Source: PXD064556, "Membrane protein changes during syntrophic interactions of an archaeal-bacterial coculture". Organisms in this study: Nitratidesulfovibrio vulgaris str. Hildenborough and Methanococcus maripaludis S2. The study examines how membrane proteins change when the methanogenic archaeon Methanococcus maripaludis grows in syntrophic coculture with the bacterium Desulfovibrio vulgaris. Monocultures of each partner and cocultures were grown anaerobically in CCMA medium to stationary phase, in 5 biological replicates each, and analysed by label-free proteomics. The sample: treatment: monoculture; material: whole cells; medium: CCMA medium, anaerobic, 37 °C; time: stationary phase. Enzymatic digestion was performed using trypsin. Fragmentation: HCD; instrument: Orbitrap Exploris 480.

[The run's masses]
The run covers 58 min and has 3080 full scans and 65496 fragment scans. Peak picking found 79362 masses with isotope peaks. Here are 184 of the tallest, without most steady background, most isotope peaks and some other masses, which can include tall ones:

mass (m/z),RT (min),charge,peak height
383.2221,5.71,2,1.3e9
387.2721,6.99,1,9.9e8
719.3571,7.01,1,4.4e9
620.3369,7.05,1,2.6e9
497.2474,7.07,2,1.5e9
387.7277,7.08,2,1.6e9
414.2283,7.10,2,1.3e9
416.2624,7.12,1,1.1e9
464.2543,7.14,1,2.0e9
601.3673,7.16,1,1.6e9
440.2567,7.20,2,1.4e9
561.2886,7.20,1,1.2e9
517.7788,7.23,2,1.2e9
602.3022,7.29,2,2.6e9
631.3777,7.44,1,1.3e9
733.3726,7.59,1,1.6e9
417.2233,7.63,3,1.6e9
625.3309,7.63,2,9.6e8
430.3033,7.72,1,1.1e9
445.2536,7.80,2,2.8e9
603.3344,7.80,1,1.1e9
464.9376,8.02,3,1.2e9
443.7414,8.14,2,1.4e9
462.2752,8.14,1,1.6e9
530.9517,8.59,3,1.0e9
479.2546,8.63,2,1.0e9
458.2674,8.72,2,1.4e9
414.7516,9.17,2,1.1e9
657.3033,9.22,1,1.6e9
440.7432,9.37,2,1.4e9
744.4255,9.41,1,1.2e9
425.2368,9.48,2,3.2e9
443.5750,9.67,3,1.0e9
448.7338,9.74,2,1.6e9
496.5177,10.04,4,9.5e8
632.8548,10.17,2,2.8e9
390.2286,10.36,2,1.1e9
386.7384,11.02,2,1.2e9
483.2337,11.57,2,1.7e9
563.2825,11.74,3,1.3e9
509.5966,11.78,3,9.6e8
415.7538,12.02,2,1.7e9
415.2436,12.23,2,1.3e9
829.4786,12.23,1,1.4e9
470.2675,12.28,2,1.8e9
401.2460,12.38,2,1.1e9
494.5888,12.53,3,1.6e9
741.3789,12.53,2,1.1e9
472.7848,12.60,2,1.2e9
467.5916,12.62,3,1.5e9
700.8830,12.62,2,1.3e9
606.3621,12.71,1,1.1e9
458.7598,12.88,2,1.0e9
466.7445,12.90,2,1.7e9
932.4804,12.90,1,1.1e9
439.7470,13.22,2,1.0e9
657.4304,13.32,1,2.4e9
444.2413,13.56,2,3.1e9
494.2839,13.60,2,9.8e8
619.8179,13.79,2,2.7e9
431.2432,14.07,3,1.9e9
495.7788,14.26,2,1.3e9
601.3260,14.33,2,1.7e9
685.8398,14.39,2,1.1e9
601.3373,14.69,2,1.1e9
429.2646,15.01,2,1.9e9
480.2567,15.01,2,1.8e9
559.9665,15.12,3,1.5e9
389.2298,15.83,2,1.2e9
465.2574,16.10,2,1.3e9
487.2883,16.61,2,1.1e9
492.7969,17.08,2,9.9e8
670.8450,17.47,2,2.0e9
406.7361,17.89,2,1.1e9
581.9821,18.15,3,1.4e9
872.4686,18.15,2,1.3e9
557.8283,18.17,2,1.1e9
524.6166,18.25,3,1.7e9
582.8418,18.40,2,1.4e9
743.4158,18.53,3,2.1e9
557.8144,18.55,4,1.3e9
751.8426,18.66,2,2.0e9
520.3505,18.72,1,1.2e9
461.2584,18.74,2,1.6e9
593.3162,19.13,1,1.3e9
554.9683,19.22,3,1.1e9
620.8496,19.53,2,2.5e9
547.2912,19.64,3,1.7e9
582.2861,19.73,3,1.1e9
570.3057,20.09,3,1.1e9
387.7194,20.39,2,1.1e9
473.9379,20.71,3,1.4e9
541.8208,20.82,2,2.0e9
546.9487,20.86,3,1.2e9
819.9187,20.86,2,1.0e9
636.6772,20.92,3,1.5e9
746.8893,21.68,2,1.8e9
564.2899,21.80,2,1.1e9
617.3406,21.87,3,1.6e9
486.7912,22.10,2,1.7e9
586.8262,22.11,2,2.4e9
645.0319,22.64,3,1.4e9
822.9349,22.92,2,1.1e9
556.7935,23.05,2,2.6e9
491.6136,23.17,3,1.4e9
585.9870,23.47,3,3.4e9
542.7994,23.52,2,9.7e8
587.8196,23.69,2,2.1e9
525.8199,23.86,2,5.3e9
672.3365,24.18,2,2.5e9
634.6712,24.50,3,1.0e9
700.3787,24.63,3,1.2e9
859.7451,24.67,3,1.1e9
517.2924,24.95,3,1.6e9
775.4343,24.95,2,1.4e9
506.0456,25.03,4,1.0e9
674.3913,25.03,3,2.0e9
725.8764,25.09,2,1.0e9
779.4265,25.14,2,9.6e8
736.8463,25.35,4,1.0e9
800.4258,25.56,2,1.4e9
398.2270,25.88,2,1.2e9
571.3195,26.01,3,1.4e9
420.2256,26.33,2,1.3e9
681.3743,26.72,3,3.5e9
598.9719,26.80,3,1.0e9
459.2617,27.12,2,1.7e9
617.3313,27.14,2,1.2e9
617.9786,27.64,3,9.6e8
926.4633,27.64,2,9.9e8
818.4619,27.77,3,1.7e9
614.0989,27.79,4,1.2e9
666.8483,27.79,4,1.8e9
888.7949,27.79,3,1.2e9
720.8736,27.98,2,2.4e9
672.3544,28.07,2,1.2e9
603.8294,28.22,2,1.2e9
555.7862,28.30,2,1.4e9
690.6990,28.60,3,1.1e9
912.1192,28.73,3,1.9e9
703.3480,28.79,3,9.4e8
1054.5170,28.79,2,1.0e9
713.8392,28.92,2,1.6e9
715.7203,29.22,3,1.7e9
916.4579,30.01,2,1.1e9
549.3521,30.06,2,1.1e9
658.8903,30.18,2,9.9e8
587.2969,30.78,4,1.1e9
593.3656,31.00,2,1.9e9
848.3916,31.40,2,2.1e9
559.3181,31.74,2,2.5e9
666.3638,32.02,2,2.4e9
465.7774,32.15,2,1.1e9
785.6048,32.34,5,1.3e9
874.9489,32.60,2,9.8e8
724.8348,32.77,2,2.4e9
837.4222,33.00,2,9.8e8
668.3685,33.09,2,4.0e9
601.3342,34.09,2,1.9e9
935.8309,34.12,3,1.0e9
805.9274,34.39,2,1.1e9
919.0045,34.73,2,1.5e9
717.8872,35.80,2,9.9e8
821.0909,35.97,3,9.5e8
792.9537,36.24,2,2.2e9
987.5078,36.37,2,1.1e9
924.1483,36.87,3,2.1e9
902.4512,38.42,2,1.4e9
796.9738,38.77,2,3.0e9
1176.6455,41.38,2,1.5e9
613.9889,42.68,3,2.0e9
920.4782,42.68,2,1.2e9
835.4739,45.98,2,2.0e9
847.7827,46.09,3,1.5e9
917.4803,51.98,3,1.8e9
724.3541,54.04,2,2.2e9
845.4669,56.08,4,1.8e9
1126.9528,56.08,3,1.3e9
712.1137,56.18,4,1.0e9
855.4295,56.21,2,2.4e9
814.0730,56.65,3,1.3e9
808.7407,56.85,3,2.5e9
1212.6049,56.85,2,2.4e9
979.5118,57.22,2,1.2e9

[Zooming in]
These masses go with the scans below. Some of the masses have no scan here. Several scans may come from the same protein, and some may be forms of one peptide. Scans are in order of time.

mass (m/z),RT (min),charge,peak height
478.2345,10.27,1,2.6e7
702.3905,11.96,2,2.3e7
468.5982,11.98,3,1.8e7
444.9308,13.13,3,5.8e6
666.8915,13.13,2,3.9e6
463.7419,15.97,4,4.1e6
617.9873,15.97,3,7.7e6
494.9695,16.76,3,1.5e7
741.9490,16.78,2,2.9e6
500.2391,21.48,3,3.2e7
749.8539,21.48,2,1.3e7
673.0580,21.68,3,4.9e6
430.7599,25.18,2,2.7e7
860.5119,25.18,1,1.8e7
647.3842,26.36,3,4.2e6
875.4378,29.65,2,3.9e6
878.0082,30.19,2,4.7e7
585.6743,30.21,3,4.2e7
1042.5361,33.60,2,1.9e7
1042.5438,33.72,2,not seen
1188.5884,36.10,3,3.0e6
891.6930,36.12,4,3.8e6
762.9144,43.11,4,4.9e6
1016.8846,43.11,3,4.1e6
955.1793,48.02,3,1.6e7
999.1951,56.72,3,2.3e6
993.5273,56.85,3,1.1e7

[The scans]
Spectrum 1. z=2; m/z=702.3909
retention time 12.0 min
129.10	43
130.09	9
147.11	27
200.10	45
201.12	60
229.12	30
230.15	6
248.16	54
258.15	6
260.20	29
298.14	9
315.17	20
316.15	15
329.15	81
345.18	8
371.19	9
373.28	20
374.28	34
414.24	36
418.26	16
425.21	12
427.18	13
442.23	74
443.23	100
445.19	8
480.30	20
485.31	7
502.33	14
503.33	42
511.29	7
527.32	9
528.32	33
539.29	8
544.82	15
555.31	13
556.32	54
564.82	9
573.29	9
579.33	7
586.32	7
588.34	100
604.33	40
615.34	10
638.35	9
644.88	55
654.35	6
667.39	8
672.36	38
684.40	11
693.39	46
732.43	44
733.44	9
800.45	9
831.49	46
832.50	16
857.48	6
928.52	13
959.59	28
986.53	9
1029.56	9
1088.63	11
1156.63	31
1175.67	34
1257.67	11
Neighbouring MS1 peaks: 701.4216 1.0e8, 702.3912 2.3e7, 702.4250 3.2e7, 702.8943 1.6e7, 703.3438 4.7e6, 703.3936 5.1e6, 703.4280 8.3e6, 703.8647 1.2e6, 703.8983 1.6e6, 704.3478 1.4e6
Assignment: DISEKVKGEGITK, 99%
Protein: Precorrin-4 C11-methyltransferase (cbiF, Q6LWP7)
Marked peaks: 129.10 = y1-H2O | 130.09 = y1-NH3 | 147.11 = y1 | 201.12 = a2 | 229.12 = b2 | 230.15 = y2-H2O | 248.16 = y2 | 258.15 = int. EK | 298.14 = b3-H2O | 315.17 = int. KGE | 316.15 = b3 | 345.18 = int. SEK | 414.24 = int. VKGE | 418.26 = y4 | 427.18 = b4-H2O | 445.19 = b4 | 480.30 = y9 2+ | 485.31 = int. EKVK | 544.82 = y10 2+ | 573.29 = b5 | 579.33 = y11-H2O 2+ | 586.32 = y6-H2O | 588.34 = y11 2+ | 604.33 = y6 | 644.88 = y12 2+ | 654.35 = b6-H2O | 672.36 = b6 | 693.39 = precursor-H2O 2+ | 732.43 = y7 | 800.45 = b7 | 831.49 = y8 | 857.48 = b8 | 959.59 = y9 | 986.53 = b9 | 1088.63 = y10 | 1156.63 = b11 | 1175.67 = y11 | 1257.67 = b12

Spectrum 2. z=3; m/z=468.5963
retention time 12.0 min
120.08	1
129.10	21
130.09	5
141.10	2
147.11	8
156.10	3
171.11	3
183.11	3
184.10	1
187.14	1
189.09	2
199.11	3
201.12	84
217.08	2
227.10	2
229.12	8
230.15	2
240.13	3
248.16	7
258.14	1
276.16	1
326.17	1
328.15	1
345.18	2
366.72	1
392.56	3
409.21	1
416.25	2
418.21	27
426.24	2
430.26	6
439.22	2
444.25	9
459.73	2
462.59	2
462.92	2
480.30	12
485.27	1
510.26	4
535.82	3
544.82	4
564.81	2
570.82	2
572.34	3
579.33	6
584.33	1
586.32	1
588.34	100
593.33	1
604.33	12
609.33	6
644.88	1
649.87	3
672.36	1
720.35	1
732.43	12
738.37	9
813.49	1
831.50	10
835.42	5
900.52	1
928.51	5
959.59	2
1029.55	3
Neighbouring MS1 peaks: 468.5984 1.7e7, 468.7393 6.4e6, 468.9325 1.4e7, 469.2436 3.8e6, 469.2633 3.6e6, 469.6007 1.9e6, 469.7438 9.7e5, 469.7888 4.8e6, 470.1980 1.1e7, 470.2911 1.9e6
Same neutral mass as scan 1, at another charge and at about the same time. Recurring here: scan 1's y6, y7, y8, y9, y9 2+, y10 2+, y11 2+ and y12 2+.
Assignment: DISEKVKGEGITK, 99%
Protein: Precorrin-4 C11-methyltransferase (cbiF, Q6LWP7)
Marked peaks: 129.10 = y1-H2O | 130.09 = y1-NH3 | 147.11 = y1 | 171.11 = int. GI | 189.09 = int. SE-CO | 201.12 = a2 | 217.08 = int. SE | 229.12 = b2 | 230.15 = y2-H2O | 240.13 = int. EK-H2O | 248.16 = y2 | 258.14 = int. EK | 345.18 = int. SEK | 366.72 = y7 2+ | 392.56 = y11 3+ | 416.25 = y8 2+ | 430.26 = y12 3+ | 444.25 = int. SEKV | 462.59 = precursor-H2O 3+ | 462.92 = precursor-NH3 3+ | 480.30 = y9 2+ | 535.82 = y10-H2O 2+ | 544.82 = y10 2+ | 579.33 = y11-H2O 2+ | 586.32 = y6-H2O | 588.34 = y11 2+ | 604.33 = y6 | 644.88 = y12 2+ | 672.36 = b6 | 732.43 = y7 | 831.50 = y8 | 959.59 = y9
Probably mixed in: TPEVAYEK (2+, m/z 468.74): 199.11 = b2 | 276.16 = y2 | 439.22 = y3 | 510.26 = y4 | 609.33 = y5 | 738.37 = y6 | 835.42 = y7

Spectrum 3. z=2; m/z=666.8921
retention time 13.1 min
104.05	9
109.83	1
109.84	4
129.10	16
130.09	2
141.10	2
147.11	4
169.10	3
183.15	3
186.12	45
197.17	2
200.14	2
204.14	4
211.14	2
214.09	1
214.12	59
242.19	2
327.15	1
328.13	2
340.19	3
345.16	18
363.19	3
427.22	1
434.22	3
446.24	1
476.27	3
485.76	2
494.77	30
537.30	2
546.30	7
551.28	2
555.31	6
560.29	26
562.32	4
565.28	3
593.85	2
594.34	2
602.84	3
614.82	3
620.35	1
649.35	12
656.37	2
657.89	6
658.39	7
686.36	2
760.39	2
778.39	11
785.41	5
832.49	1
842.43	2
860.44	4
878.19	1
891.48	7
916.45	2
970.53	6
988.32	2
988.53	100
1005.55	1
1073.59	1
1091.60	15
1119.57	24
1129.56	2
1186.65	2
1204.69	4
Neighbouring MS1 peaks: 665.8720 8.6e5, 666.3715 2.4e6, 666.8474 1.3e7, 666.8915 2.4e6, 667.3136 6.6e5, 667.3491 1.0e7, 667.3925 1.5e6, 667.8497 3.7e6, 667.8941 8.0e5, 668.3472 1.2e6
Assignment: KITGTLKDISEK, 90%
Protein: Precorrin-4 C11-methyltransferase (cbiF, Q6LWP7)
Marked peaks: 129.10 = y1-H2O | 130.09 = y1-NH3 | 147.11 = y1 | 242.19 = b2 | 363.19 = y3 | 476.27 = y4 | 537.30 = y10-H2O 2+ | 546.30 = y10 2+ | 593.85 = b11 2+ | 594.34 = y11-NH3 2+ | 602.84 = y11 2+ | 657.89 = precursor-H2O 2+ | 658.39 = precursor-NH3 2+ | 832.49 = y7 | 1073.59 = y10-H2O | 1091.60 = y10 | 1186.65 = b11 | 1204.69 = y11

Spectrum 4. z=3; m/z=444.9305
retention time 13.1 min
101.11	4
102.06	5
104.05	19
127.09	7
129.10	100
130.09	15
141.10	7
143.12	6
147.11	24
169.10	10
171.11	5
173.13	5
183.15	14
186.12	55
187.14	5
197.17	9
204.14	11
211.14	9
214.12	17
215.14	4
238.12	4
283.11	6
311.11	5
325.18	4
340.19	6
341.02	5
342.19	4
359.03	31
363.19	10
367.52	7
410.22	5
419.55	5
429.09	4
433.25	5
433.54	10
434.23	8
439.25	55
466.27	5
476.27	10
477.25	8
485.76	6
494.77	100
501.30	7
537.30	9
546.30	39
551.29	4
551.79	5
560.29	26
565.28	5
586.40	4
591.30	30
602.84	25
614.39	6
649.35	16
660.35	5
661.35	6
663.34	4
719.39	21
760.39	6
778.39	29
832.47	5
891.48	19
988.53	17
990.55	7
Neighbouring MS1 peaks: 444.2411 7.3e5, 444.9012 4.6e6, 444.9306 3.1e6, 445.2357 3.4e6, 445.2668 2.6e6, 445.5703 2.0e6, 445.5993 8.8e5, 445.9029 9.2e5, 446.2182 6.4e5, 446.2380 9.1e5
Same neutral mass as scan 3, in a different charge state and at about the same time. Shared peaks include scan 3's y1, y3, y4, y10 2+ and y11 2+.
Assignment: KITGTLKDISEK, 99%
Protein: Precorrin-4 C11-methyltransferase (cbiF, Q6LWP7)
Marked peaks: 101.11 = a1 | 102.06 = imm(E) | 129.10 = y1-H2O | 130.09 = y1-NH3 | 147.11 = y1 | 363.19 = y3 | 439.25 = precursor-NH3 3+ | 476.27 = y4 | 501.30 = b5 | 537.30 = y10-H2O 2+ | 546.30 = y10 2+ | 586.40 = a6 | 591.30 = y5 | 602.84 = y11 2+ | 614.39 = b6 | 719.39 = y6 | 832.47 = y7 | 990.55 = y9
Probably mixed in: NVMPLESKTEGK (3+, m/z 444.90): 204.14 = y2 | 214.12 = b2 | 434.23 = y4 | 649.35 = y6 | 778.39 = y7 | 891.48 = y8 | 988.53 = y9

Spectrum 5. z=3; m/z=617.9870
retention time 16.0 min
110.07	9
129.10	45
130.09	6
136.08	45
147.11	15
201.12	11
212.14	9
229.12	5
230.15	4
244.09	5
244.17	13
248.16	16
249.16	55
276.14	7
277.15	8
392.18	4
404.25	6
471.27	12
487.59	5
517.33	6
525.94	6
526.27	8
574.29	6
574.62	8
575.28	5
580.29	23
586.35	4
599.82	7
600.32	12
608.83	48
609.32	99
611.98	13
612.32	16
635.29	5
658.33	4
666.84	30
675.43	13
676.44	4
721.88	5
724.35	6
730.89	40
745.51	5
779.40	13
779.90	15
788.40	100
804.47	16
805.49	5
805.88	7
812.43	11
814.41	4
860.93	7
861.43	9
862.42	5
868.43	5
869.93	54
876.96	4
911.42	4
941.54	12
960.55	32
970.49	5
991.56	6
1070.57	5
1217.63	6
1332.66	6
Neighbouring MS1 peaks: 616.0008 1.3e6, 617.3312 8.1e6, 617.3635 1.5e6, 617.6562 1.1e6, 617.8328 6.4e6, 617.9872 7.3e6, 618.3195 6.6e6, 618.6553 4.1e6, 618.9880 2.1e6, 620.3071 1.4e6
Assignment: LYDKDFEHEFRKPK, 99%
Protein: Precorrin-4 C11-methyltransferase (cbiF, Q6LWP7)
Marked peaks: 110.07 = imm(H) | 129.10 = y1-H2O | 130.09 = y1-NH3 | 136.08 = imm(Y) | 147.11 = y1 | 244.17 = y2 | 249.16 = a2 | 277.15 = b2 | 392.18 = b3 | 471.27 = y7 2+ | 487.59 = y11 3+ | 525.94 = y12 3+ | 526.27 = y12 3+ 13C | 580.29 = y13 3+ | 600.32 = y9-H2O 2+ | 609.32 = y9 2+ | 611.98 = precursor-H2O 3+ | 612.32 = precursor-NH3 3+ | 658.33 = y10-NH3 2+ | 666.84 = y10 2+ | 675.43 = y5 | 721.88 = y11-H2O 2+ | 730.89 = y11 2+ | 779.40 = y12-H2O 2+ | 779.90 = y12-NH3 2+ | 788.40 = y12 2+ | 804.47 = y6 | 860.93 = y13-H2O 2+ | 861.43 = y13-NH3 2+ | 869.93 = y13 2+ | 911.42 = b7 | 941.54 = y7 | 1070.57 = y8 | 1217.63 = y9 | 1332.66 = y10

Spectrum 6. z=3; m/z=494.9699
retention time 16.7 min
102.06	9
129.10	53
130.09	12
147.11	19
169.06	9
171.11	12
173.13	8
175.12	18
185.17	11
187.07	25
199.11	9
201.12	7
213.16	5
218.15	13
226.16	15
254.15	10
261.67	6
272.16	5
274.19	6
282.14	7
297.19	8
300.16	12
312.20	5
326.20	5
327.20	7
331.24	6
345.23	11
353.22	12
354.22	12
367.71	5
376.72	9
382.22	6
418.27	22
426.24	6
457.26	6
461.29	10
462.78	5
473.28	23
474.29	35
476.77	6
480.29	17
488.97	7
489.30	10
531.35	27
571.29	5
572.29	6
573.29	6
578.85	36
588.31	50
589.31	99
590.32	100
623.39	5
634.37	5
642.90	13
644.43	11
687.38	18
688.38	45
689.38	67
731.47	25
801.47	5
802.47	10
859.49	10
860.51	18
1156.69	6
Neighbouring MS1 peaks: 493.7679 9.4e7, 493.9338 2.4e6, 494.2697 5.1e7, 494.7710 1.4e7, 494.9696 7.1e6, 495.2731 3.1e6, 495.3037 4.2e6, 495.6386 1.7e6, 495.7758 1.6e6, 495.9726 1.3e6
Assignment: TPKPAKESLISLAK, 99%
Protein: Precorrin-4 C11-methyltransferase (cbiF, Q6LWP7)
Marked peaks: 102.06 = imm(E) | 129.10 = y1-H2O | 130.09 = y1-NH3 | 147.11 = y1 | 171.11 = a2 | 199.11 = b2 | 201.12 = y2-NH3 | 218.15 = y2 | 254.15 = int. SLA-H2O | 272.16 = int. SLA | 297.19 = int. KPA | 312.20 = b6 2+ | 327.20 = b3 | 331.24 = y3 | 367.71 = b7-H2O 2+ | 376.72 = b7 2+ | 418.27 = y4 | 426.24 = int. PAKE | 461.29 = y13 3+ | 476.77 = b9 2+ | 488.97 = precursor-H2O 3+ | 489.30 = precursor-NH3 3+ | 531.35 = y5 | 578.85 = y11 2+ | 623.39 = b6 | 642.90 = y12 2+ | 644.43 = y6 | 731.47 = y7 | 860.51 = y8 | 1156.69 = y11
Probably mixed in: EGLVDQAVR (2+, m/z 493.77): 175.12 = y1 | 187.07 = b2 | 300.16 = b3 | 473.28 = y4 | 588.31 = y5 | 687.38 = y6

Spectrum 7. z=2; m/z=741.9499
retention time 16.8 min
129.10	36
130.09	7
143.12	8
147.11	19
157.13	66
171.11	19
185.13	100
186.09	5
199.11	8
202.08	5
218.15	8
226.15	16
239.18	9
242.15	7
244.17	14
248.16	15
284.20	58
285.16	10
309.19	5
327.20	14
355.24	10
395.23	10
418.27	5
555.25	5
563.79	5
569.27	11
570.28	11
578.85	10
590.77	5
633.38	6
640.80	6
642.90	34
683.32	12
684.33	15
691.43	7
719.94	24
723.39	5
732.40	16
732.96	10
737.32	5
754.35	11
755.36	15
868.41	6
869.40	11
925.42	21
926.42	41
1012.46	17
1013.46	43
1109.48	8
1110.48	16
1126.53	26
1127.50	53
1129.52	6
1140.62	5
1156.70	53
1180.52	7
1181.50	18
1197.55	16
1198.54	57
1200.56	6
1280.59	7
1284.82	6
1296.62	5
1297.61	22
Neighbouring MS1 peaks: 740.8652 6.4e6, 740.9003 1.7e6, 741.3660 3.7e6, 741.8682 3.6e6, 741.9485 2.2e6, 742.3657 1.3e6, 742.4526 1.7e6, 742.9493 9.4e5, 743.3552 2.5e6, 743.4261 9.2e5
Same neutral mass as scan 6, at another charge and at about the same time. The peaks in common include scan 6's b2, b3, y1, y2, y4, y11, y11 2+ and y12 2+.
Assignment: TPKPAKESLISLAK, 90%
Protein: Precorrin-4 C11-methyltransferase (cbiF, Q6LWP7)
Marked peaks: 129.10 = y1-H2O | 130.09 = y1-NH3 | 147.11 = y1 | 171.11 = a2 | 199.11 = b2 | 218.15 = y2 | 309.19 = b3-H2O | 327.20 = b3 | 418.27 = y4 | 578.85 = y11 2+ | 633.38 = b12 2+ | 642.90 = y12 2+ | 691.43 = y13 2+ | 1156.70 = y11

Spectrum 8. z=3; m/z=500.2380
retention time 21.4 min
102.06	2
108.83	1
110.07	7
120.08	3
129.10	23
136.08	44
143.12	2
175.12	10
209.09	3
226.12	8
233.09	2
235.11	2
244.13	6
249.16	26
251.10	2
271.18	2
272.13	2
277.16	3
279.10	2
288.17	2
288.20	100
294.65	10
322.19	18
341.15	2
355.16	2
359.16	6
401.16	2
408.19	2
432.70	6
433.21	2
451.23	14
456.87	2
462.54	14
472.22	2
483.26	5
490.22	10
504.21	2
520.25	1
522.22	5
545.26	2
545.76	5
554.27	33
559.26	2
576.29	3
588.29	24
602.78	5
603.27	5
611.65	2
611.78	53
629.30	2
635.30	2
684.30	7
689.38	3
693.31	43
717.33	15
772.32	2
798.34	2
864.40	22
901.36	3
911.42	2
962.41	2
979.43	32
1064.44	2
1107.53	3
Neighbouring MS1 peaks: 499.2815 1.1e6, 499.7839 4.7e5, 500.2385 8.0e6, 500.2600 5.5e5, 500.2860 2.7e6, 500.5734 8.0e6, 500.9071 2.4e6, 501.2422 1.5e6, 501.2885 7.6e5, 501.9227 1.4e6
Against scan 5, this peptide measures about 353.25 Da lighter. Recurring here: scan 5's b2 and b7. Shifted by that mass, divided by the ion's charge: that scan's y5 to 322.19 (y2 here), y6 to 451.23 (y3 here), y7 to 588.29 (y4 here), y7 2+ to 294.65 (y4 2+ here), y8 to 717.33 (y5 here).
Assignment: LYDKDFEHEFR, 99%
Protein: Precorrin-4 C11-methyltransferase (cbiF, Q6LWP7)
Marked peaks: 102.06 = imm(E) | 110.07 = imm(H) | 120.08 = imm(F) | 136.08 = imm(Y) | 175.12 = y1 | 226.12 = y3 2+ | 244.13 = int. DK | 249.16 = a2 | 251.10 = int. YD-CO | 277.16 = b2 | 279.10 = int. YD | 294.65 = y4 2+ | 322.19 = y2 | 359.16 = int. DKD | 408.19 = y9 3+ | 432.70 = y6 2+ | 451.23 = y3 | 462.54 = y10 3+ | 490.22 = y7 2+ | 522.22 = int. YDKD | 545.26 = y8-H2O 2+ | 545.76 = y8-NH3 2+ | 554.27 = y8 2+ | 588.29 = y4 | 602.78 = y9-H2O 2+ | 603.27 = y9-NH3 2+ | 611.78 = y9 2+ | 684.30 = y10-H2O 2+ | 693.31 = y10 2+ | 717.33 = y5 | 864.40 = y6 | 911.42 = b7 | 962.41 = y7-NH3 | 979.43 = y7 | 1107.53 = y8

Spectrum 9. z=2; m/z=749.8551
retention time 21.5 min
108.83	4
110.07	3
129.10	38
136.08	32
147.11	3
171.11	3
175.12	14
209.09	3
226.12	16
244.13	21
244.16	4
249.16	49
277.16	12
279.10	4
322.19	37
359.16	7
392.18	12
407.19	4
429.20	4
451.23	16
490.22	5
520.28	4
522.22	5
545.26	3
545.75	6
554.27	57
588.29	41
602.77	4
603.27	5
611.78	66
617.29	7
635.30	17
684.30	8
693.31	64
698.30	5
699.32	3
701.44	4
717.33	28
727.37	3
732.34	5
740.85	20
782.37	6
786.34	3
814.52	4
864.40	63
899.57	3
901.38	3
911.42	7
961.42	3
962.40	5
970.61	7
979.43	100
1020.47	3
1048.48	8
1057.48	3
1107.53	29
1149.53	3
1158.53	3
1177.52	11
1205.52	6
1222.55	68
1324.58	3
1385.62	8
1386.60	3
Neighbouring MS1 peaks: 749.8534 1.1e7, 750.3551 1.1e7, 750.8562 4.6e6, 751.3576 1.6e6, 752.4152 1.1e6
The same neutral mass as scan 8, in a different charge state and at about the same time. Shared peaks include that scan's y5, y6, y7, y7 2+, y8, y8 2+, y9 2+ and y10 2+.
Assignment: LYDKDFEHEFR, 99%
Protein: Precorrin-4 C11-methyltransferase (cbiF, Q6LWP7)
Marked peaks: 110.07 = imm(H) | 136.08 = imm(Y) | 175.12 = y1 | 244.13 = int. DK | 249.16 = a2 | 277.16 = b2 | 279.10 = int. YD | 322.19 = y2 | 359.16 = int. DKD | 392.18 = b3 | 407.19 = int. YDK | 451.23 = y3 | 490.22 = y7 2+ | 520.28 = b4 | 522.22 = int. YDKD | 545.26 = y8-H2O 2+ | 545.75 = y8-NH3 2+ | 554.27 = y8 2+ | 588.29 = y4 | 602.77 = y9-H2O 2+ | 603.27 = y9-H2O 2+ 13C | 611.78 = y9 2+ | 617.29 = b5-H2O | 635.30 = b5 | 684.30 = y10-H2O 2+ | 693.31 = y10 2+ | 699.32 = y5-H2O | 717.33 = y5 | 740.85 = precursor-H2O 2+ | 782.37 = b6 | 864.40 = y6 | 911.42 = b7 | 961.42 = y7-H2O | 962.40 = y7-NH3 | 979.43 = y7 | 1048.48 = b8 | 1107.53 = y8 | 1149.53 = a9 | 1177.52 = b9 | 1205.52 = y9-NH3 | 1222.55 = y9 | 1324.58 = b10 | 1385.62 = y10

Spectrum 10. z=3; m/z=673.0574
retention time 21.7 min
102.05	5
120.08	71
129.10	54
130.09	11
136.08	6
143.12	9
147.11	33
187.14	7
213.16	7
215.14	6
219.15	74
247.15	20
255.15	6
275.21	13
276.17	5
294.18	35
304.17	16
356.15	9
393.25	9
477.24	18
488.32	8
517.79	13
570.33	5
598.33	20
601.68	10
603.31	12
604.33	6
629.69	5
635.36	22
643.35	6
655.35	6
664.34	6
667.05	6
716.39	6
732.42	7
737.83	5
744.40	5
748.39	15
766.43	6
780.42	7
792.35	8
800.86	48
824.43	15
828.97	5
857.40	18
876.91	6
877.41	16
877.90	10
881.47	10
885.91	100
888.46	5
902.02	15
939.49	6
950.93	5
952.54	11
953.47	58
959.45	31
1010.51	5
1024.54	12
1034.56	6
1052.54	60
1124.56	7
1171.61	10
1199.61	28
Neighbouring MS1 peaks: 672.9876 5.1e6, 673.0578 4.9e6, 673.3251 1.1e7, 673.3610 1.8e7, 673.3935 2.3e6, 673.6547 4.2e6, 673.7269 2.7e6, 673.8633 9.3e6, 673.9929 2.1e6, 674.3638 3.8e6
Relative to scan 1, the neutral mass is about 613.38 Da heavier. Shared peaks include that scan's y1, y6 and y7.
Assignment: ITGTLKDISEKVKGEGITK, 90%
Protein: Precorrin-4 C11-methyltransferase (cbiF, Q6LWP7)
Marked peaks: 102.05 = imm(E) | 129.10 = y1-H2O | 130.09 = y1-NH3 | 147.11 = y1 | 187.14 = a2 | 215.14 = b2 | 601.68 = y17 3+ | 604.33 = y6 | 635.36 = y18 3+ | 667.05 = precursor-H2O 3+ | 732.42 = y7 | 766.43 = y14 2+ | 828.97 = b16 2+ | 902.02 = y17 2+ | 952.54 = y18 2+
Probably mixed in: AREQLPEEVFK (2+, m/z 673.37): 294.18 = y2 | 393.25 = y3 | 598.33 = b5 | 748.39 = y6 | 824.43 = b7 | 953.47 = b8 | 1052.54 = b9 | 1199.61 = b10

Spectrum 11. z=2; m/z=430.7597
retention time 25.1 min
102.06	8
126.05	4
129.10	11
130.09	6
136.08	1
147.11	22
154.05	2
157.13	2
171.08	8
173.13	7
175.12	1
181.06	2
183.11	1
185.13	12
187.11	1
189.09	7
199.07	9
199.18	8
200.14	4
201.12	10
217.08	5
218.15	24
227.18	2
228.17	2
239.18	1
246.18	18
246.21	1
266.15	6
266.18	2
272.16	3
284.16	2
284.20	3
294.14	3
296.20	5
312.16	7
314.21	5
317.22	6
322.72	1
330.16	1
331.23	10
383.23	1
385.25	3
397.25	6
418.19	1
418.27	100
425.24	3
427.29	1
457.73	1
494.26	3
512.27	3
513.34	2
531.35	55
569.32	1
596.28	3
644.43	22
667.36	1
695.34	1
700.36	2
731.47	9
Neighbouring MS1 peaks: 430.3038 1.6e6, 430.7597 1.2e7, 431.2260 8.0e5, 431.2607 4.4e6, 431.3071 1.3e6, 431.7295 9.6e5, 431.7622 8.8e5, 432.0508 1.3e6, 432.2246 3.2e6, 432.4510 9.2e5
Against scan 7, this peptide measures about 622.38 Da lighter. Recurring here: scan 7's y1, y2 and y4.
Assignment: ESLISLAK, 99%
Protein: Precorrin-4 C11-methyltransferase (cbiF, Q6LWP7)
Marked peaks: 102.06 = a1 | 129.10 = y1-H2O | 130.09 = y1-NH3 | 147.11 = y1 | 157.13 = int. LA-CO | 185.13 = int. LA | 189.09 = a2 | 199.07 = b2-H2O | 199.18 = int. LI-CO | 200.14 = y2-H2O | 201.12 = y2-NH3 | 217.08 = b2 | 218.15 = y2 | 227.18 = int. LI | 266.18 = y5 2+ | 272.16 = int. SLA | 312.16 = b3-H2O | 314.21 = y3-NH3 | 322.72 = y6 2+ | 330.16 = b3 | 331.23 = y3 | 385.25 = int. ISLA | 418.27 = y4 | 425.24 = b4-H2O | 512.27 = b5-H2O | 513.34 = y5-H2O | 531.35 = y5 | 644.43 = y6 | 731.47 = y7

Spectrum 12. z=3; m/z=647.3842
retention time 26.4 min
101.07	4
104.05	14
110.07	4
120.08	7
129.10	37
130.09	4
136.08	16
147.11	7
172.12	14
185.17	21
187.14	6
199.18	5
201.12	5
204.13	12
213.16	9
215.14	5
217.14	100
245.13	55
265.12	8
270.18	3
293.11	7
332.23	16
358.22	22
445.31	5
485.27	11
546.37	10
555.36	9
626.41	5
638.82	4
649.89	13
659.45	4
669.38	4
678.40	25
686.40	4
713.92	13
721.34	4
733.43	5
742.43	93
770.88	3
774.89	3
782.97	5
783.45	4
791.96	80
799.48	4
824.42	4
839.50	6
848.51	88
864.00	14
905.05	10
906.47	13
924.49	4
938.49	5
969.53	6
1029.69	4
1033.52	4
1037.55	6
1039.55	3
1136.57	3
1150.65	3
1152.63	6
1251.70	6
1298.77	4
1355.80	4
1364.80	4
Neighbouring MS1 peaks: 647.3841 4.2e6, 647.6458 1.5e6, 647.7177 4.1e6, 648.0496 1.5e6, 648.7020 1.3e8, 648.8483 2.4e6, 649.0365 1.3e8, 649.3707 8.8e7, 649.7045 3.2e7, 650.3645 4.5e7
Assignment: MIIVGAGPGDKELITIKGK, 99%
Protein: Precorrin-4 C11-methyltransferase (cbiF, Q6LWP7)
Marked peaks: 104.05 = imm(M) | 129.10 = y1-H2O | 130.09 = y1-NH3 | 147.11 = y1 | 185.17 = int. IV-CO | 187.14 = int. IT-CO | 204.13 = y2 | 213.16 = int. IV | 215.14 = int. IT | 217.14 = a2 | 245.13 = b2 | 270.18 = int. IVG | 332.23 = y3 | 358.22 = b3 | 445.31 = y4 | 546.37 = y5 | 649.89 = y12 2+ | 659.45 = y6 | 678.40 = y13 2+ | 713.92 = y14 2+ | 733.43 = y15-H2O 2+ | 742.43 = y15 2+ | 782.97 = y16-H2O 2+ | 783.45 = y16-NH3 2+ | 791.96 = y16 2+ | 839.50 = y17-H2O 2+ | 848.51 = y17 2+ | 905.05 = y18 2+ | 1298.77 = y12 | 1355.80 = y13

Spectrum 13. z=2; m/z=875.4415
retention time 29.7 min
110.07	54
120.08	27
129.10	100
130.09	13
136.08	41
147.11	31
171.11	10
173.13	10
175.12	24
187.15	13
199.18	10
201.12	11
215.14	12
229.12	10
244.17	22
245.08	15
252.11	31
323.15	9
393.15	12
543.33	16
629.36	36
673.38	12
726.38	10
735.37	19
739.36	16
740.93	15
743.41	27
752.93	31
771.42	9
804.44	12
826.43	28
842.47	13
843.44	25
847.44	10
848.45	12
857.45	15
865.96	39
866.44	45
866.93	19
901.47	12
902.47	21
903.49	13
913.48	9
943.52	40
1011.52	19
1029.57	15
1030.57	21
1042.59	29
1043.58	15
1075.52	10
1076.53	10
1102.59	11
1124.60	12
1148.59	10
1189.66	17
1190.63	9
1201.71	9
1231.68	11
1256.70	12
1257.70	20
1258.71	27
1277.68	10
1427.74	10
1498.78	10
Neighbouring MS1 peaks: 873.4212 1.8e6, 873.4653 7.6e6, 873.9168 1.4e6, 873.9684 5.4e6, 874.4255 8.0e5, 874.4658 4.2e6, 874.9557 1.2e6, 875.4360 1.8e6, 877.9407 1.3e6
Assignment: HNATMAIYLGTGMIEK, 90%
Protein: Precorrin-4 C11-methyltransferase (cbiF, Q6LWP7)
Marked peaks: 110.07 = imm(H) | 129.10 = y1-H2O | 130.09 = y1-NH3 | 136.08 = imm(Y) | 147.11 = y1 | 252.11 = b2 | 323.15 = b3 | 735.37 = y7 | 739.36 = b7 | 848.45 = y8 | 866.44 = precursor-H2O 2+ | 866.93 = precursor-NH3 2+ | 1011.52 = y9 | 1124.60 = y10 | 1427.74 = y13 | 1498.78 = y14

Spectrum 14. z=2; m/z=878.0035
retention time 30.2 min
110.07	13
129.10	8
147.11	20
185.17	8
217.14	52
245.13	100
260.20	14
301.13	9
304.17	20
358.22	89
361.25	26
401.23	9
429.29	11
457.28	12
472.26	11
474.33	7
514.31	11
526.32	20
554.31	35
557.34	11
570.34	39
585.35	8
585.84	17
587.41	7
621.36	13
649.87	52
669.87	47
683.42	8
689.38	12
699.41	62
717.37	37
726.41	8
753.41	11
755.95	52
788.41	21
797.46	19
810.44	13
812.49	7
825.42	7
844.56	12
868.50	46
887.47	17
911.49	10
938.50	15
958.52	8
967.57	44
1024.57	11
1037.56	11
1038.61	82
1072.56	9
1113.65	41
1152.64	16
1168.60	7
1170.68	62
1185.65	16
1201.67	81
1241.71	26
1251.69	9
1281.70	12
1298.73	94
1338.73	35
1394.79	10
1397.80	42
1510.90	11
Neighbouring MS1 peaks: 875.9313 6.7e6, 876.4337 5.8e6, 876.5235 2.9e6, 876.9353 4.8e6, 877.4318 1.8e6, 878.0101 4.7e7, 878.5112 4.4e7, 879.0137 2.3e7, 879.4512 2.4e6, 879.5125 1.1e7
Relative to scan 12, the neutral mass is about 185.14 Da lighter. The peaks in common include scan 12's b2, b3 and y1. Shifted by that mass, divided by the ion's charge: that scan's y12 to 1113.65 (y10 here), y13 to 1170.68 (y11 here), y13 2+ to 585.84 (y11 2+ here), y14 2+ to 621.36 (y12 2+ here), y15 2+ to 649.87 (y13 2+ here).
Assignment: MIIVGAGPGDKELITIK, 90%
Protein: Precorrin-4 C11-methyltransferase (cbiF, Q6LWP7)
Marked peaks: 129.10 = y1-H2O | 147.11 = y1 | 217.14 = a2 | 245.13 = b2 | 260.20 = y2 | 358.22 = b3 | 361.25 = y3 | 429.29 = a4 | 457.28 = b4 | 474.33 = y4 | 514.31 = b5 | 585.35 = b6 | 585.84 = y11 2+ | 587.41 = y5 | 621.36 = y12 2+ | 649.87 = y13 2+ | 689.38 = b14-NH3 2+ | 699.41 = y14 2+ | 755.95 = y15 2+ | 812.49 = y16 2+ | 1113.65 = y10 | 1168.60 = b12 | 1170.68 = y11 | 1241.71 = y12 | 1281.70 = b13 | 1298.73 = y13 | 1394.79 = b14 | 1397.80 = y14 | 1510.90 = y15
Probably mixed in: FGVIHYAVANIPGAVAR (2+, m/z 877.99): 304.17 = b3 | 554.31 = b5 | 570.34 = y6 | 717.37 = b6 | 788.41 = b7 | 797.46 = y8 | 868.50 = y9 | 887.47 = b8 | 958.52 = b9 | 967.57 = y10 | 1038.61 = y11 | 1072.56 = b10 | 1185.65 = b11 | 1201.67 = y12 | 1338.73 = y13

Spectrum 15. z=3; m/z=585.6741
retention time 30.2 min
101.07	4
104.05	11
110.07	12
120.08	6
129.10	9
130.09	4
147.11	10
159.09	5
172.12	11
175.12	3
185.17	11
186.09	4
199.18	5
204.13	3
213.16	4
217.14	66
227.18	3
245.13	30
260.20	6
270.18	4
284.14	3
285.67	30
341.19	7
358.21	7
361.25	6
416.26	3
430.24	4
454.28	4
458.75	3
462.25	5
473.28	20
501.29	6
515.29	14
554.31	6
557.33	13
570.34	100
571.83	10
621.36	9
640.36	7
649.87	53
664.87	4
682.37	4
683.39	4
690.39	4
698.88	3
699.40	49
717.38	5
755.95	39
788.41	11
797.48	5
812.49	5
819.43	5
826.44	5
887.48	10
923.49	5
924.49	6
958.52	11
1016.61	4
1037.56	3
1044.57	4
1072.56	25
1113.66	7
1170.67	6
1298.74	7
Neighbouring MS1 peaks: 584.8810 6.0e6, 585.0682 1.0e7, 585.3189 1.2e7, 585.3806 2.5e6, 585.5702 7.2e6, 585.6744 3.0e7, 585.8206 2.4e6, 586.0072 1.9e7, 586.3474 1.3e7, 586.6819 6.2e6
The same neutral mass as scan 14, in a different charge state and at about the same time. Recurring here: scan 14's y10, y11, y12 2+, y13, y13 2+, y14 2+, y15 2+ and y16 2+.
Assignment: MIIVGAGPGDKELITIK, 99%
Protein: Precorrin-4 C11-methyltransferase (cbiF, Q6LWP7)
Marked peaks: 104.05 = imm(M) | 129.10 = y1-H2O | 130.09 = y1-NH3 | 147.11 = y1 | 185.17 = int. IV-CO | 186.09 = int. GAG | 199.18 = int. II-CO | 213.16 = int. IV | 217.14 = a2 | 227.18 = int. II | 245.13 = b2 | 260.20 = y2 | 270.18 = int. IVG | 358.21 = b3 | 361.25 = y3 | 557.33 = y10 2+ | 621.36 = y12 2+ | 649.87 = y13 2+ | 690.39 = y14-H2O 2+ | 699.40 = y14 2+ | 755.95 = y15 2+ | 812.49 = y16 2+ | 1016.61 = y9 | 1113.66 = y10 | 1170.67 = y11 | 1298.74 = y13
Probably mixed in: FGVIHYAVANIPGAVAR (3+, m/z 585.66): 175.12 = y1 | 416.26 = y4 | 473.28 = y5 | 554.31 = b5 | 570.34 = y6 | 717.38 = b6 | 788.41 = b7 | 887.48 = b8 | 958.52 = b9 | 1072.56 = b10

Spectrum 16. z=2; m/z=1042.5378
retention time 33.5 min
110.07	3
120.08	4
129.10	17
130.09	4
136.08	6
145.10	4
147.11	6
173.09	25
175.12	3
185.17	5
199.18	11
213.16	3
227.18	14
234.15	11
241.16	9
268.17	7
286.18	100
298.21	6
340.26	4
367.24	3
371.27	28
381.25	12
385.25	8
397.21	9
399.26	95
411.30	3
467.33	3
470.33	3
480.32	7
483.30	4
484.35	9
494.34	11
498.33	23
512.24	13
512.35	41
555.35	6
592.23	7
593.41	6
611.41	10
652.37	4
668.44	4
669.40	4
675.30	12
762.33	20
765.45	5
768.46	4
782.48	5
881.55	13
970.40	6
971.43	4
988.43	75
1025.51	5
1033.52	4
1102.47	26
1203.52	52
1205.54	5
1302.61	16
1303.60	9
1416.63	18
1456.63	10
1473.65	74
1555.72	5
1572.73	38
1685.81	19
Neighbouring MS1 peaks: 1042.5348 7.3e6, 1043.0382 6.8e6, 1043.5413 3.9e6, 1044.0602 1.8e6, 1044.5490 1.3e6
Assignment: TALIIVGNVTNPESYDYSK, 99%
Protein: Precorrin-4 C11-methyltransferase (cbiF, Q6LWP7)
Marked peaks: 129.10 = y1-H2O | 130.09 = y1-NH3 | 136.08 = imm(Y) | 145.10 = a2 | 147.11 = y1 | 173.09 = b2 | 185.17 = int. IV-CO | 199.18 = int. LI-CO | 213.16 = int. IV | 227.18 = int. LI | 234.15 = y2 | 268.17 = b3-H2O | 286.18 = b3 | 298.21 = int. ALI | 340.26 = int. LII | 371.27 = a4 | 381.25 = b4-H2O | 397.21 = y3 | 399.26 = b4 | 411.30 = int. ALII | 484.35 = a5 | 494.34 = b5-H2O | 512.24 = y4 | 512.35 = b5 | 592.23 = int. PESYD | 611.41 = b6 | 668.44 = b7 | 675.30 = y5 | 762.33 = y6 | 765.45 = b8-NH3 | 782.48 = b8 | 881.55 = b9 | 988.43 = y8 | 1102.47 = y9 | 1203.52 = y10 | 1416.63 = y12 | 1456.63 = y13-NH3 | 1473.65 = y13 | 1572.73 = y14 | 1685.81 = y15

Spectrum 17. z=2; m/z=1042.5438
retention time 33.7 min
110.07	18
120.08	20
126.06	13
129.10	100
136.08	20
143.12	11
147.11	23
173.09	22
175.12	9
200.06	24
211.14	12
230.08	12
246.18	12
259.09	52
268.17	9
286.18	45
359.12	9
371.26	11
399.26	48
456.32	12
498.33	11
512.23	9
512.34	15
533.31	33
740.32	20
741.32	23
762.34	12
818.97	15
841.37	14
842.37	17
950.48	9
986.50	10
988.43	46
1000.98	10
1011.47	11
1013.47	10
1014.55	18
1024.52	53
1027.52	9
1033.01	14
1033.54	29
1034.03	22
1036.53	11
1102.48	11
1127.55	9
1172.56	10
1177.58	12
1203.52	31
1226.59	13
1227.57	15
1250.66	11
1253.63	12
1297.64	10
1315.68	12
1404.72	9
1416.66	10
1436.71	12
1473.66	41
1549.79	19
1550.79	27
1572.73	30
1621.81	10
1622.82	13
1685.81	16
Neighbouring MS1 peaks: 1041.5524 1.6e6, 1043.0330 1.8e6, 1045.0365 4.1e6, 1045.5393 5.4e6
Same precursor as scan 16 and at about the same time. Shared peaks include that scan's y4, y6, y8, y9, y10, y13, y14 and y15.
Assignment: TALIIVGNVTNPESYDYSK, 90%
Protein: Precorrin-4 C11-methyltransferase (cbiF, Q6LWP7)
Marked peaks: 129.10 = y1-H2O | 136.08 = imm(Y) | 147.11 = y1 | 173.09 = b2 | 268.17 = b3-H2O | 286.18 = b3 | 399.26 = b4 | 512.23 = y4 | 512.34 = b5 | 762.34 = y6 | 988.43 = y8 | 1033.54 = precursor-H2O 2+ | 1034.03 = precursor-NH3 2+ | 1102.48 = y9 | 1203.52 = y10 | 1473.66 = y13 | 1572.73 = y14 | 1685.81 = y15

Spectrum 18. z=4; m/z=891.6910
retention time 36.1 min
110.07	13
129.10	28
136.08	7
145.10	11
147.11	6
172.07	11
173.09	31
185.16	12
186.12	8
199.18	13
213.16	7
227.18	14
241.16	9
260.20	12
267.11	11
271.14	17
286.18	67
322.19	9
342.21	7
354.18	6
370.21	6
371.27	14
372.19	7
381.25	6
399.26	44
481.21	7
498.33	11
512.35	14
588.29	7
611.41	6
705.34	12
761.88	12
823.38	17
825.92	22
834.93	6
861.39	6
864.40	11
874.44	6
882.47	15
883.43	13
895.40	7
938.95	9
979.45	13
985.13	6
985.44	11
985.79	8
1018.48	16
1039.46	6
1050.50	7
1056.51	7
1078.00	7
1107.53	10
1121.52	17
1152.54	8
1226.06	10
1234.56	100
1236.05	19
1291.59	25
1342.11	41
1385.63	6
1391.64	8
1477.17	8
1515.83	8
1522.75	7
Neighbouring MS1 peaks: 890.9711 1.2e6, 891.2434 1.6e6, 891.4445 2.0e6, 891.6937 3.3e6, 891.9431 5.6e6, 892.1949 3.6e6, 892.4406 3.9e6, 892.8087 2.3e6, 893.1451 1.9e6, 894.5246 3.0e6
Compared with scan 17, this peptide measures about 1479.66 Da heavier. Recurring here: scan 17's b2, b3, b4 and b5.
Assignment: TALIIVGNVTNPESYDYSKLYDKDFEHEFR, 99%
Protein: Precorrin-4 C11-methyltransferase (cbiF, Q6LWP7)
Marked peaks: 110.07 = imm(H) | 136.08 = imm(Y) | 145.10 = a2 | 172.07 = int. GN | 173.09 = b2 | 185.16 = int. IV-CO | 199.18 = int. LI-CO | 213.16 = int. IV | 227.18 = int. LI | 267.11 = int. EH | 271.14 = int. VGN | 286.18 = b3 | 322.19 = y2 | 370.21 = int. VGNV | 371.27 = a4 | 372.19 = int. GNVT | 381.25 = b4-H2O | 399.26 = b4 | 481.21 = y7-H2O 2+ | 512.35 = b5 | 588.29 = y4 | 611.41 = b6 | 823.38 = y19 3+ | 861.39 = y20 3+ | 864.40 = y6 | 938.95 = y14 2+ | 979.45 = y7 | 985.13 = y24 3+ | 1078.00 = y16 2+ | 1107.53 = y8 | 1121.52 = y17 2+ | 1226.06 = y19-NH3 2+ | 1234.56 = y19 2+ | 1291.59 = y20 2+ | 1342.11 = y21 2+ | 1385.63 = y10 | 1391.64 = y22 2+ | 1477.17 = y24 2+

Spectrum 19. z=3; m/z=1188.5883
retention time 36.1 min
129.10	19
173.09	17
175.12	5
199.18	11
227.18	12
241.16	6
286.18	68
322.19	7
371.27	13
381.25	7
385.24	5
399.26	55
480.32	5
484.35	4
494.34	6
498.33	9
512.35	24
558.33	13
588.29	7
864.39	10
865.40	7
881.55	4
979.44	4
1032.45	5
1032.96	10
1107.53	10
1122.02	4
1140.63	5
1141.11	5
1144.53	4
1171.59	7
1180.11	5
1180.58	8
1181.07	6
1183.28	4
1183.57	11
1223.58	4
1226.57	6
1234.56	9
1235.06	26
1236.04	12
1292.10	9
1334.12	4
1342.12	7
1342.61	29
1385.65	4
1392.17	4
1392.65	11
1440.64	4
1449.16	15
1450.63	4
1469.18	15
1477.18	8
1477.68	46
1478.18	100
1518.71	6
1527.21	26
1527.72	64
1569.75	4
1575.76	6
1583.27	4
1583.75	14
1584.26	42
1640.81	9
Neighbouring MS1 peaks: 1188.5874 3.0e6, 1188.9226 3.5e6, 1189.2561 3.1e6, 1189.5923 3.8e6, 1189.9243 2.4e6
The same neutral mass as scan 18, in a different charge state and at about the same time. The peaks in common include that scan's b5, y2, y4, y7, y8, y19 2+, y21 2+ and y24 2+.
Assignment: TALIIVGNVTNPESYDYSKLYDKDFEHEFR, 90%
Protein: Precorrin-4 C11-methyltransferase (cbiF, Q6LWP7)
Marked peaks: 173.09 = b2 | 175.12 = y1 | 286.18 = b3 | 322.19 = y2 | 371.27 = a4 | 381.25 = b4-H2O | 399.26 = b4 | 484.35 = a5 | 494.34 = b5-H2O | 512.35 = b5 | 588.29 = y4 | 881.55 = b9 | 979.44 = y7 | 1107.53 = y8 | 1234.56 = y19 2+ | 1235.06 = y19 2+ 13C | 1342.12 = y21 2+ | 1477.18 = y24 2+ | 1583.27 = y26 2+

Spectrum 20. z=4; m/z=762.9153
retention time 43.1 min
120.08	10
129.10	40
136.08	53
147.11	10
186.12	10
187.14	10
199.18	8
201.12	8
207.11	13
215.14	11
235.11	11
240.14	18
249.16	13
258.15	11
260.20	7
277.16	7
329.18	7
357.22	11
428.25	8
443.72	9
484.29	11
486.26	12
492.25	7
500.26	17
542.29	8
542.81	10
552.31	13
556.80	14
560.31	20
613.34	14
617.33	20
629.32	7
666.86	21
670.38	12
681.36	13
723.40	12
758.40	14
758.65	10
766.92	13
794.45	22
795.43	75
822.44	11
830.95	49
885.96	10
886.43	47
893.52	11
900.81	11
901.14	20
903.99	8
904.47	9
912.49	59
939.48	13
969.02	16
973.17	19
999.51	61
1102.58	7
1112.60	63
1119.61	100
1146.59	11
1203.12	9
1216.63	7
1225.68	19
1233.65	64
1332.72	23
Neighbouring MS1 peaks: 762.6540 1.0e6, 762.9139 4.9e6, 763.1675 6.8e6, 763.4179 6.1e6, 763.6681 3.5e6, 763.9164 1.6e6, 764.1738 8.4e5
Assignment: GKNAIESADILIYAGSLVNPEVLEYNKK, 99%
Protein: Precorrin-4 C11-methyltransferase (cbiF, Q6LWP7)
Marked peaks: 129.10 = y1-H2O | 136.08 = imm(Y) | 147.11 = y1 | 186.12 = b2 | 201.12 = int. SL | 207.11 = int. YA-CO | 235.11 = int. YA | 240.14 = int. GSL-H2O | 249.16 = int. IY-CO | 258.15 = int. GSL | 277.16 = int. IY | 357.22 = int. GSLV | 443.72 = b9 2+ | 484.29 = b5 | 500.26 = b10 2+ | 552.31 = y4 | 556.80 = b11 2+ | 560.31 = y9 2+ | 613.34 = b6 | 617.33 = y10 2+ | 666.86 = y11 2+ | 681.36 = y5 | 723.40 = y12 2+ | 758.65 = precursor-NH3 4+ | 766.92 = y13 2+ | 794.45 = y6 | 795.43 = y14 2+ | 822.44 = y15-NH3 2+ | 830.95 = y15 2+ | 886.43 = b9 | 893.52 = y7 | 912.49 = y16 2+ | 969.02 = y17 2+ | 999.51 = b10 | 1102.58 = y9-NH3 | 1112.60 = b11 | 1119.61 = y9 | 1216.63 = y10-NH3 | 1225.68 = b12 | 1233.65 = y10 | 1332.72 = y11

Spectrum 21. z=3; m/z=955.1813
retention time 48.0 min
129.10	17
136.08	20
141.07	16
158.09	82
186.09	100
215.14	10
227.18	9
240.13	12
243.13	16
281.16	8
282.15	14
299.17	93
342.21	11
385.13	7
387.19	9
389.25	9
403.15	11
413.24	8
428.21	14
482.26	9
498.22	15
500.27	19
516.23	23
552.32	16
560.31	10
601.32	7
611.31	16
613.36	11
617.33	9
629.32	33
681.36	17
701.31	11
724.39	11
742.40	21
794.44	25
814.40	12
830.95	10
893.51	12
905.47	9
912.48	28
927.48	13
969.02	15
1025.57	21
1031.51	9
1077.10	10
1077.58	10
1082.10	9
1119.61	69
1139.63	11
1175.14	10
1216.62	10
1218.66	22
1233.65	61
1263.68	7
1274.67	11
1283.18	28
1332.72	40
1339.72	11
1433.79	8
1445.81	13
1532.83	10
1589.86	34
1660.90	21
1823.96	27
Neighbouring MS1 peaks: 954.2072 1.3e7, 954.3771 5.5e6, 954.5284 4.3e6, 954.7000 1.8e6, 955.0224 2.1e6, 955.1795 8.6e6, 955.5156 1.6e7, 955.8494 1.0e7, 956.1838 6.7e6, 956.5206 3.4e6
Compared with scan 20, the neutral mass is about 185.11 Da lighter. The peaks in common include scan 20's y9, y9 2+, y10, y10 2+, y11, y15 2+, y16 2+ and y17 2+. Moved by the same mass: scan 20's b5 to 299.17 (b3 here), b9 to 701.31 (b7 here), b10 to 814.40 (b8 here), b11 to 927.48 (b9 here).
Assignment: NAIESADILIYAGSLVNPEVLEYNKK, 99%
Protein: Precorrin-4 C11-methyltransferase (cbiF, Q6LWP7)
Marked peaks: 129.10 = y1-H2O | 136.08 = imm(Y) | 158.09 = a2 | 186.09 = b2 | 215.14 = int. IE-CO | 227.18 = int. IL | 243.13 = int. IE | 281.16 = b3-H2O | 282.15 = b3-NH3 | 299.17 = b3 | 342.21 = int. DIL | 387.19 = int. SADI | 389.25 = y3 | 403.15 = int. ESAD | 413.24 = int. ADIL | 428.21 = b4 | 498.22 = b5-NH3 | 552.32 = y4 | 560.31 = y9 2+ | 617.33 = y10 2+ | 681.36 = y5 | 701.31 = b7 | 794.44 = y6 | 814.40 = b8 | 830.95 = y15 2+ | 893.51 = y7 | 912.48 = y16 2+ | 927.48 = b9 | 969.02 = y17 2+ | 1025.57 = y18 2+ | 1082.10 = y19 2+ | 1119.61 = y9 | 1139.63 = y20 2+ | 1175.14 = y21 2+ | 1216.62 = y10-NH3 | 1218.66 = y22 2+ | 1233.65 = y10 | 1274.67 = b12 | 1283.18 = y23 2+ | 1332.72 = y11 | 1339.72 = y24 2+ | 1445.81 = y12 | 1532.83 = y13 | 1589.86 = y14 | 1660.90 = y15 | 1823.96 = y16

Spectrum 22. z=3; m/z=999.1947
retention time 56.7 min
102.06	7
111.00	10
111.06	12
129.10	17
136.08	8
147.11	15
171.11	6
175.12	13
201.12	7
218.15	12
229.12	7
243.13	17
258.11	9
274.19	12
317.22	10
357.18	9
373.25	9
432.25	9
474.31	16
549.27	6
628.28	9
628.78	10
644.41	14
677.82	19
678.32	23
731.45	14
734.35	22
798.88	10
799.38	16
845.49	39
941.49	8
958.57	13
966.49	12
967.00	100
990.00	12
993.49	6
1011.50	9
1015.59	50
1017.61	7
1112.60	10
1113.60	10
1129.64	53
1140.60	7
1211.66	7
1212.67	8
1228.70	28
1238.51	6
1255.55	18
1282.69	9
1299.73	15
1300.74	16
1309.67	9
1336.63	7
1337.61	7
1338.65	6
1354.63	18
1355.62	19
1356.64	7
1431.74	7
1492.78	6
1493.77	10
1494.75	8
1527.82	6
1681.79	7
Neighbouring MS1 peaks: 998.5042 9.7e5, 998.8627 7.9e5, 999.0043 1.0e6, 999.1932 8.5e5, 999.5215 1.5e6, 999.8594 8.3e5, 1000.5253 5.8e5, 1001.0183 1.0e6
Assignment: IYNSATM(+15.99)TLDEVIEVAVNGINSGLTVVR with an M+1 precursor, 99%
Protein: Precorrin-4 C11-methyltransferase (cbiF, Q6LWP7)
Marked peaks: 102.06 = imm(E) | 136.08 = imm(Y) | 171.11 = int. VA | 175.12 = y1 | 201.12 = int. TV | 229.12 = int. LD | 243.13 = int. IE | 274.19 = y2 | 373.25 = y3 | 474.31 = y4 | 549.27 = b5 | 644.41 = y6 | 731.45 = y7 | 845.49 = y8 | 958.57 = y9 | 993.49 = b9-H2O | 1011.50 = b9 | 1015.59 = y10 | 1112.60 = y11-NH3 | 1113.60 = y11-NH3 13C | 1129.64 = y11 | 1211.66 = y12-NH3 | 1212.67 = y12-NH3 13C | 1228.70 = y12 | 1238.51 = b11-NH3 | 1255.55 = b11 | 1282.69 = y13-NH3 | 1299.73 = y13 | 1300.74 = y13 13C | 1336.63 = b12-H2O | 1337.61 = b12-NH3 | 1354.63 = b12 | 1527.82 = y15

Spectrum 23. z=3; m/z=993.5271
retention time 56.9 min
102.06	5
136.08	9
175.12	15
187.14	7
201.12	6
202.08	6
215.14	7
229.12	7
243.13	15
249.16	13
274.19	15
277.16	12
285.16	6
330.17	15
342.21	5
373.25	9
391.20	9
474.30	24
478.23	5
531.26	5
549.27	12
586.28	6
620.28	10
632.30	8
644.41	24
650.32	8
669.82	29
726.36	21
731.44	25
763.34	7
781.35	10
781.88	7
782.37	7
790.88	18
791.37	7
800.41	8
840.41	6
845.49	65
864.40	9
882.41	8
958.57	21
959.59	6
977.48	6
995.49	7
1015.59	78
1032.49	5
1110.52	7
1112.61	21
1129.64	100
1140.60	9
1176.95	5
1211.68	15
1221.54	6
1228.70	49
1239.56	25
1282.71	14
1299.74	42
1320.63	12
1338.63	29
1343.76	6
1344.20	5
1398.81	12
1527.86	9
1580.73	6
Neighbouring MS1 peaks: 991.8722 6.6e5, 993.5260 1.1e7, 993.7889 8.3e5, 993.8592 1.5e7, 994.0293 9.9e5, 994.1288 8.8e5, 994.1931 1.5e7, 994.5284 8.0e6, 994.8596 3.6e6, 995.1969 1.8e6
Assignment: IYNSATMTLDEVIEVAVNGINSGLTVVR, 99%
Protein: Precorrin-4 C11-methyltransferase (cbiF, Q6LWP7)
Marked peaks: 102.06 = imm(E) | 136.08 = imm(Y) | 175.12 = y1 | 187.14 = int. TL-CO | 201.12 = int. TV | 202.08 = int. NS | 215.14 = int. TL | 229.12 = int. LD | 243.13 = int. IE | 249.16 = a2 | 274.19 = y2 | 277.16 = b2 | 285.16 = int. AVN | 330.17 = int. TLD | 373.25 = y3 | 391.20 = b3 | 474.30 = y4 | 478.23 = b4 | 531.26 = b5-H2O | 549.27 = b5 | 632.30 = b6-H2O | 644.41 = y6 | 650.32 = b6 | 731.44 = y7 | 763.34 = b7-H2O | 781.35 = b7 | 845.49 = y8 | 864.40 = b8-H2O | 882.41 = b8 | 958.57 = y9 | 977.48 = b9-H2O | 995.49 = b9 | 1015.59 = y10 | 1110.52 = b10 | 1112.61 = y11-NH3 | 1129.64 = y11 | 1211.68 = y12-NH3 | 1221.54 = b11-H2O | 1228.70 = y12 | 1239.56 = b11 | 1282.71 = y13-NH3 | 1299.74 = y13 | 1320.63 = b12-H2O | 1338.63 = b12 | 1398.81 = y14 | 1527.86 = y15

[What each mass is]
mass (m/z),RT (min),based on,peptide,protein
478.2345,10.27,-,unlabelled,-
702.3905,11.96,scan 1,DISEKVKGEGITK,cbiF
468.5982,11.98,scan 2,DISEKVKGEGITK,cbiF
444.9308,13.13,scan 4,KITGTLKDISEK,cbiF
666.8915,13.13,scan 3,KITGTLKDISEK,cbiF
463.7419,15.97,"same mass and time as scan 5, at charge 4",LYDKDFEHEFRKPK,cbiF
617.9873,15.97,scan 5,LYDKDFEHEFRKPK,cbiF
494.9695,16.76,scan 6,TPKPAKESLISLAK,cbiF
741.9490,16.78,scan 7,TPKPAKESLISLAK,cbiF
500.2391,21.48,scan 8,LYDKDFEHEFR,cbiF
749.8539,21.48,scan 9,LYDKDFEHEFR,cbiF
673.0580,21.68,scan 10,ITGTLKDISEKVKGEGITK,cbiF
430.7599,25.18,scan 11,ESLISLAK,cbiF
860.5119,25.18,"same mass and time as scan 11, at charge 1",ESLISLAK,cbiF
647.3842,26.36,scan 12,MIIVGAGPGDKELITIKGK,cbiF
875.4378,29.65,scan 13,HNATMAIYLGTGMIEK,cbiF
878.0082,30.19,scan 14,MIIVGAGPGDKELITIK,cbiF
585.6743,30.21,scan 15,MIIVGAGPGDKELITIK,cbiF
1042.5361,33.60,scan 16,TALIIVGNVTNPESYDYSK,cbiF
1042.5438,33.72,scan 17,TALIIVGNVTNPESYDYSK,cbiF
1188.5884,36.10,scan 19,TALIIVGNVTNPESYDYSKLYDKDFEHEFR,cbiF
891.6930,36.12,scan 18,TALIIVGNVTNPESYDYSKLYDKDFEHEFR,cbiF
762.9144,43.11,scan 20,GKNAIESADILIYAGSLVNPEVLEYNKK,cbiF
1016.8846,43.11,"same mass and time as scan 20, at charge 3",GKNAIESADILIYAGSLVNPEVLEYNKK,cbiF
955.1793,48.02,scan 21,NAIESADILIYAGSLVNPEVLEYNKK,cbiF
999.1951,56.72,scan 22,IYNSATM(+15.99)TLDEVIEVAVNGINSGLTVVR with an M+1 precursor,cbiF
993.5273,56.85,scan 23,IYNSATMTLDEVIEVAVNGINSGLTVVR,cbiF

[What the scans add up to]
- Scans 1, 2, 3, 4, 5, 6, 7, 8, 9, 10, 11, 12, 13, 14, 15, 16, 17, 18, 19, 20, 21, 22 and 23: 15 peptides of Precorrin-4 C11-methyltransferase (cbiF, Q6LWP7). These scans cover residues 4-48, 52-79, 143-172 and 201-253 of its 254 residues.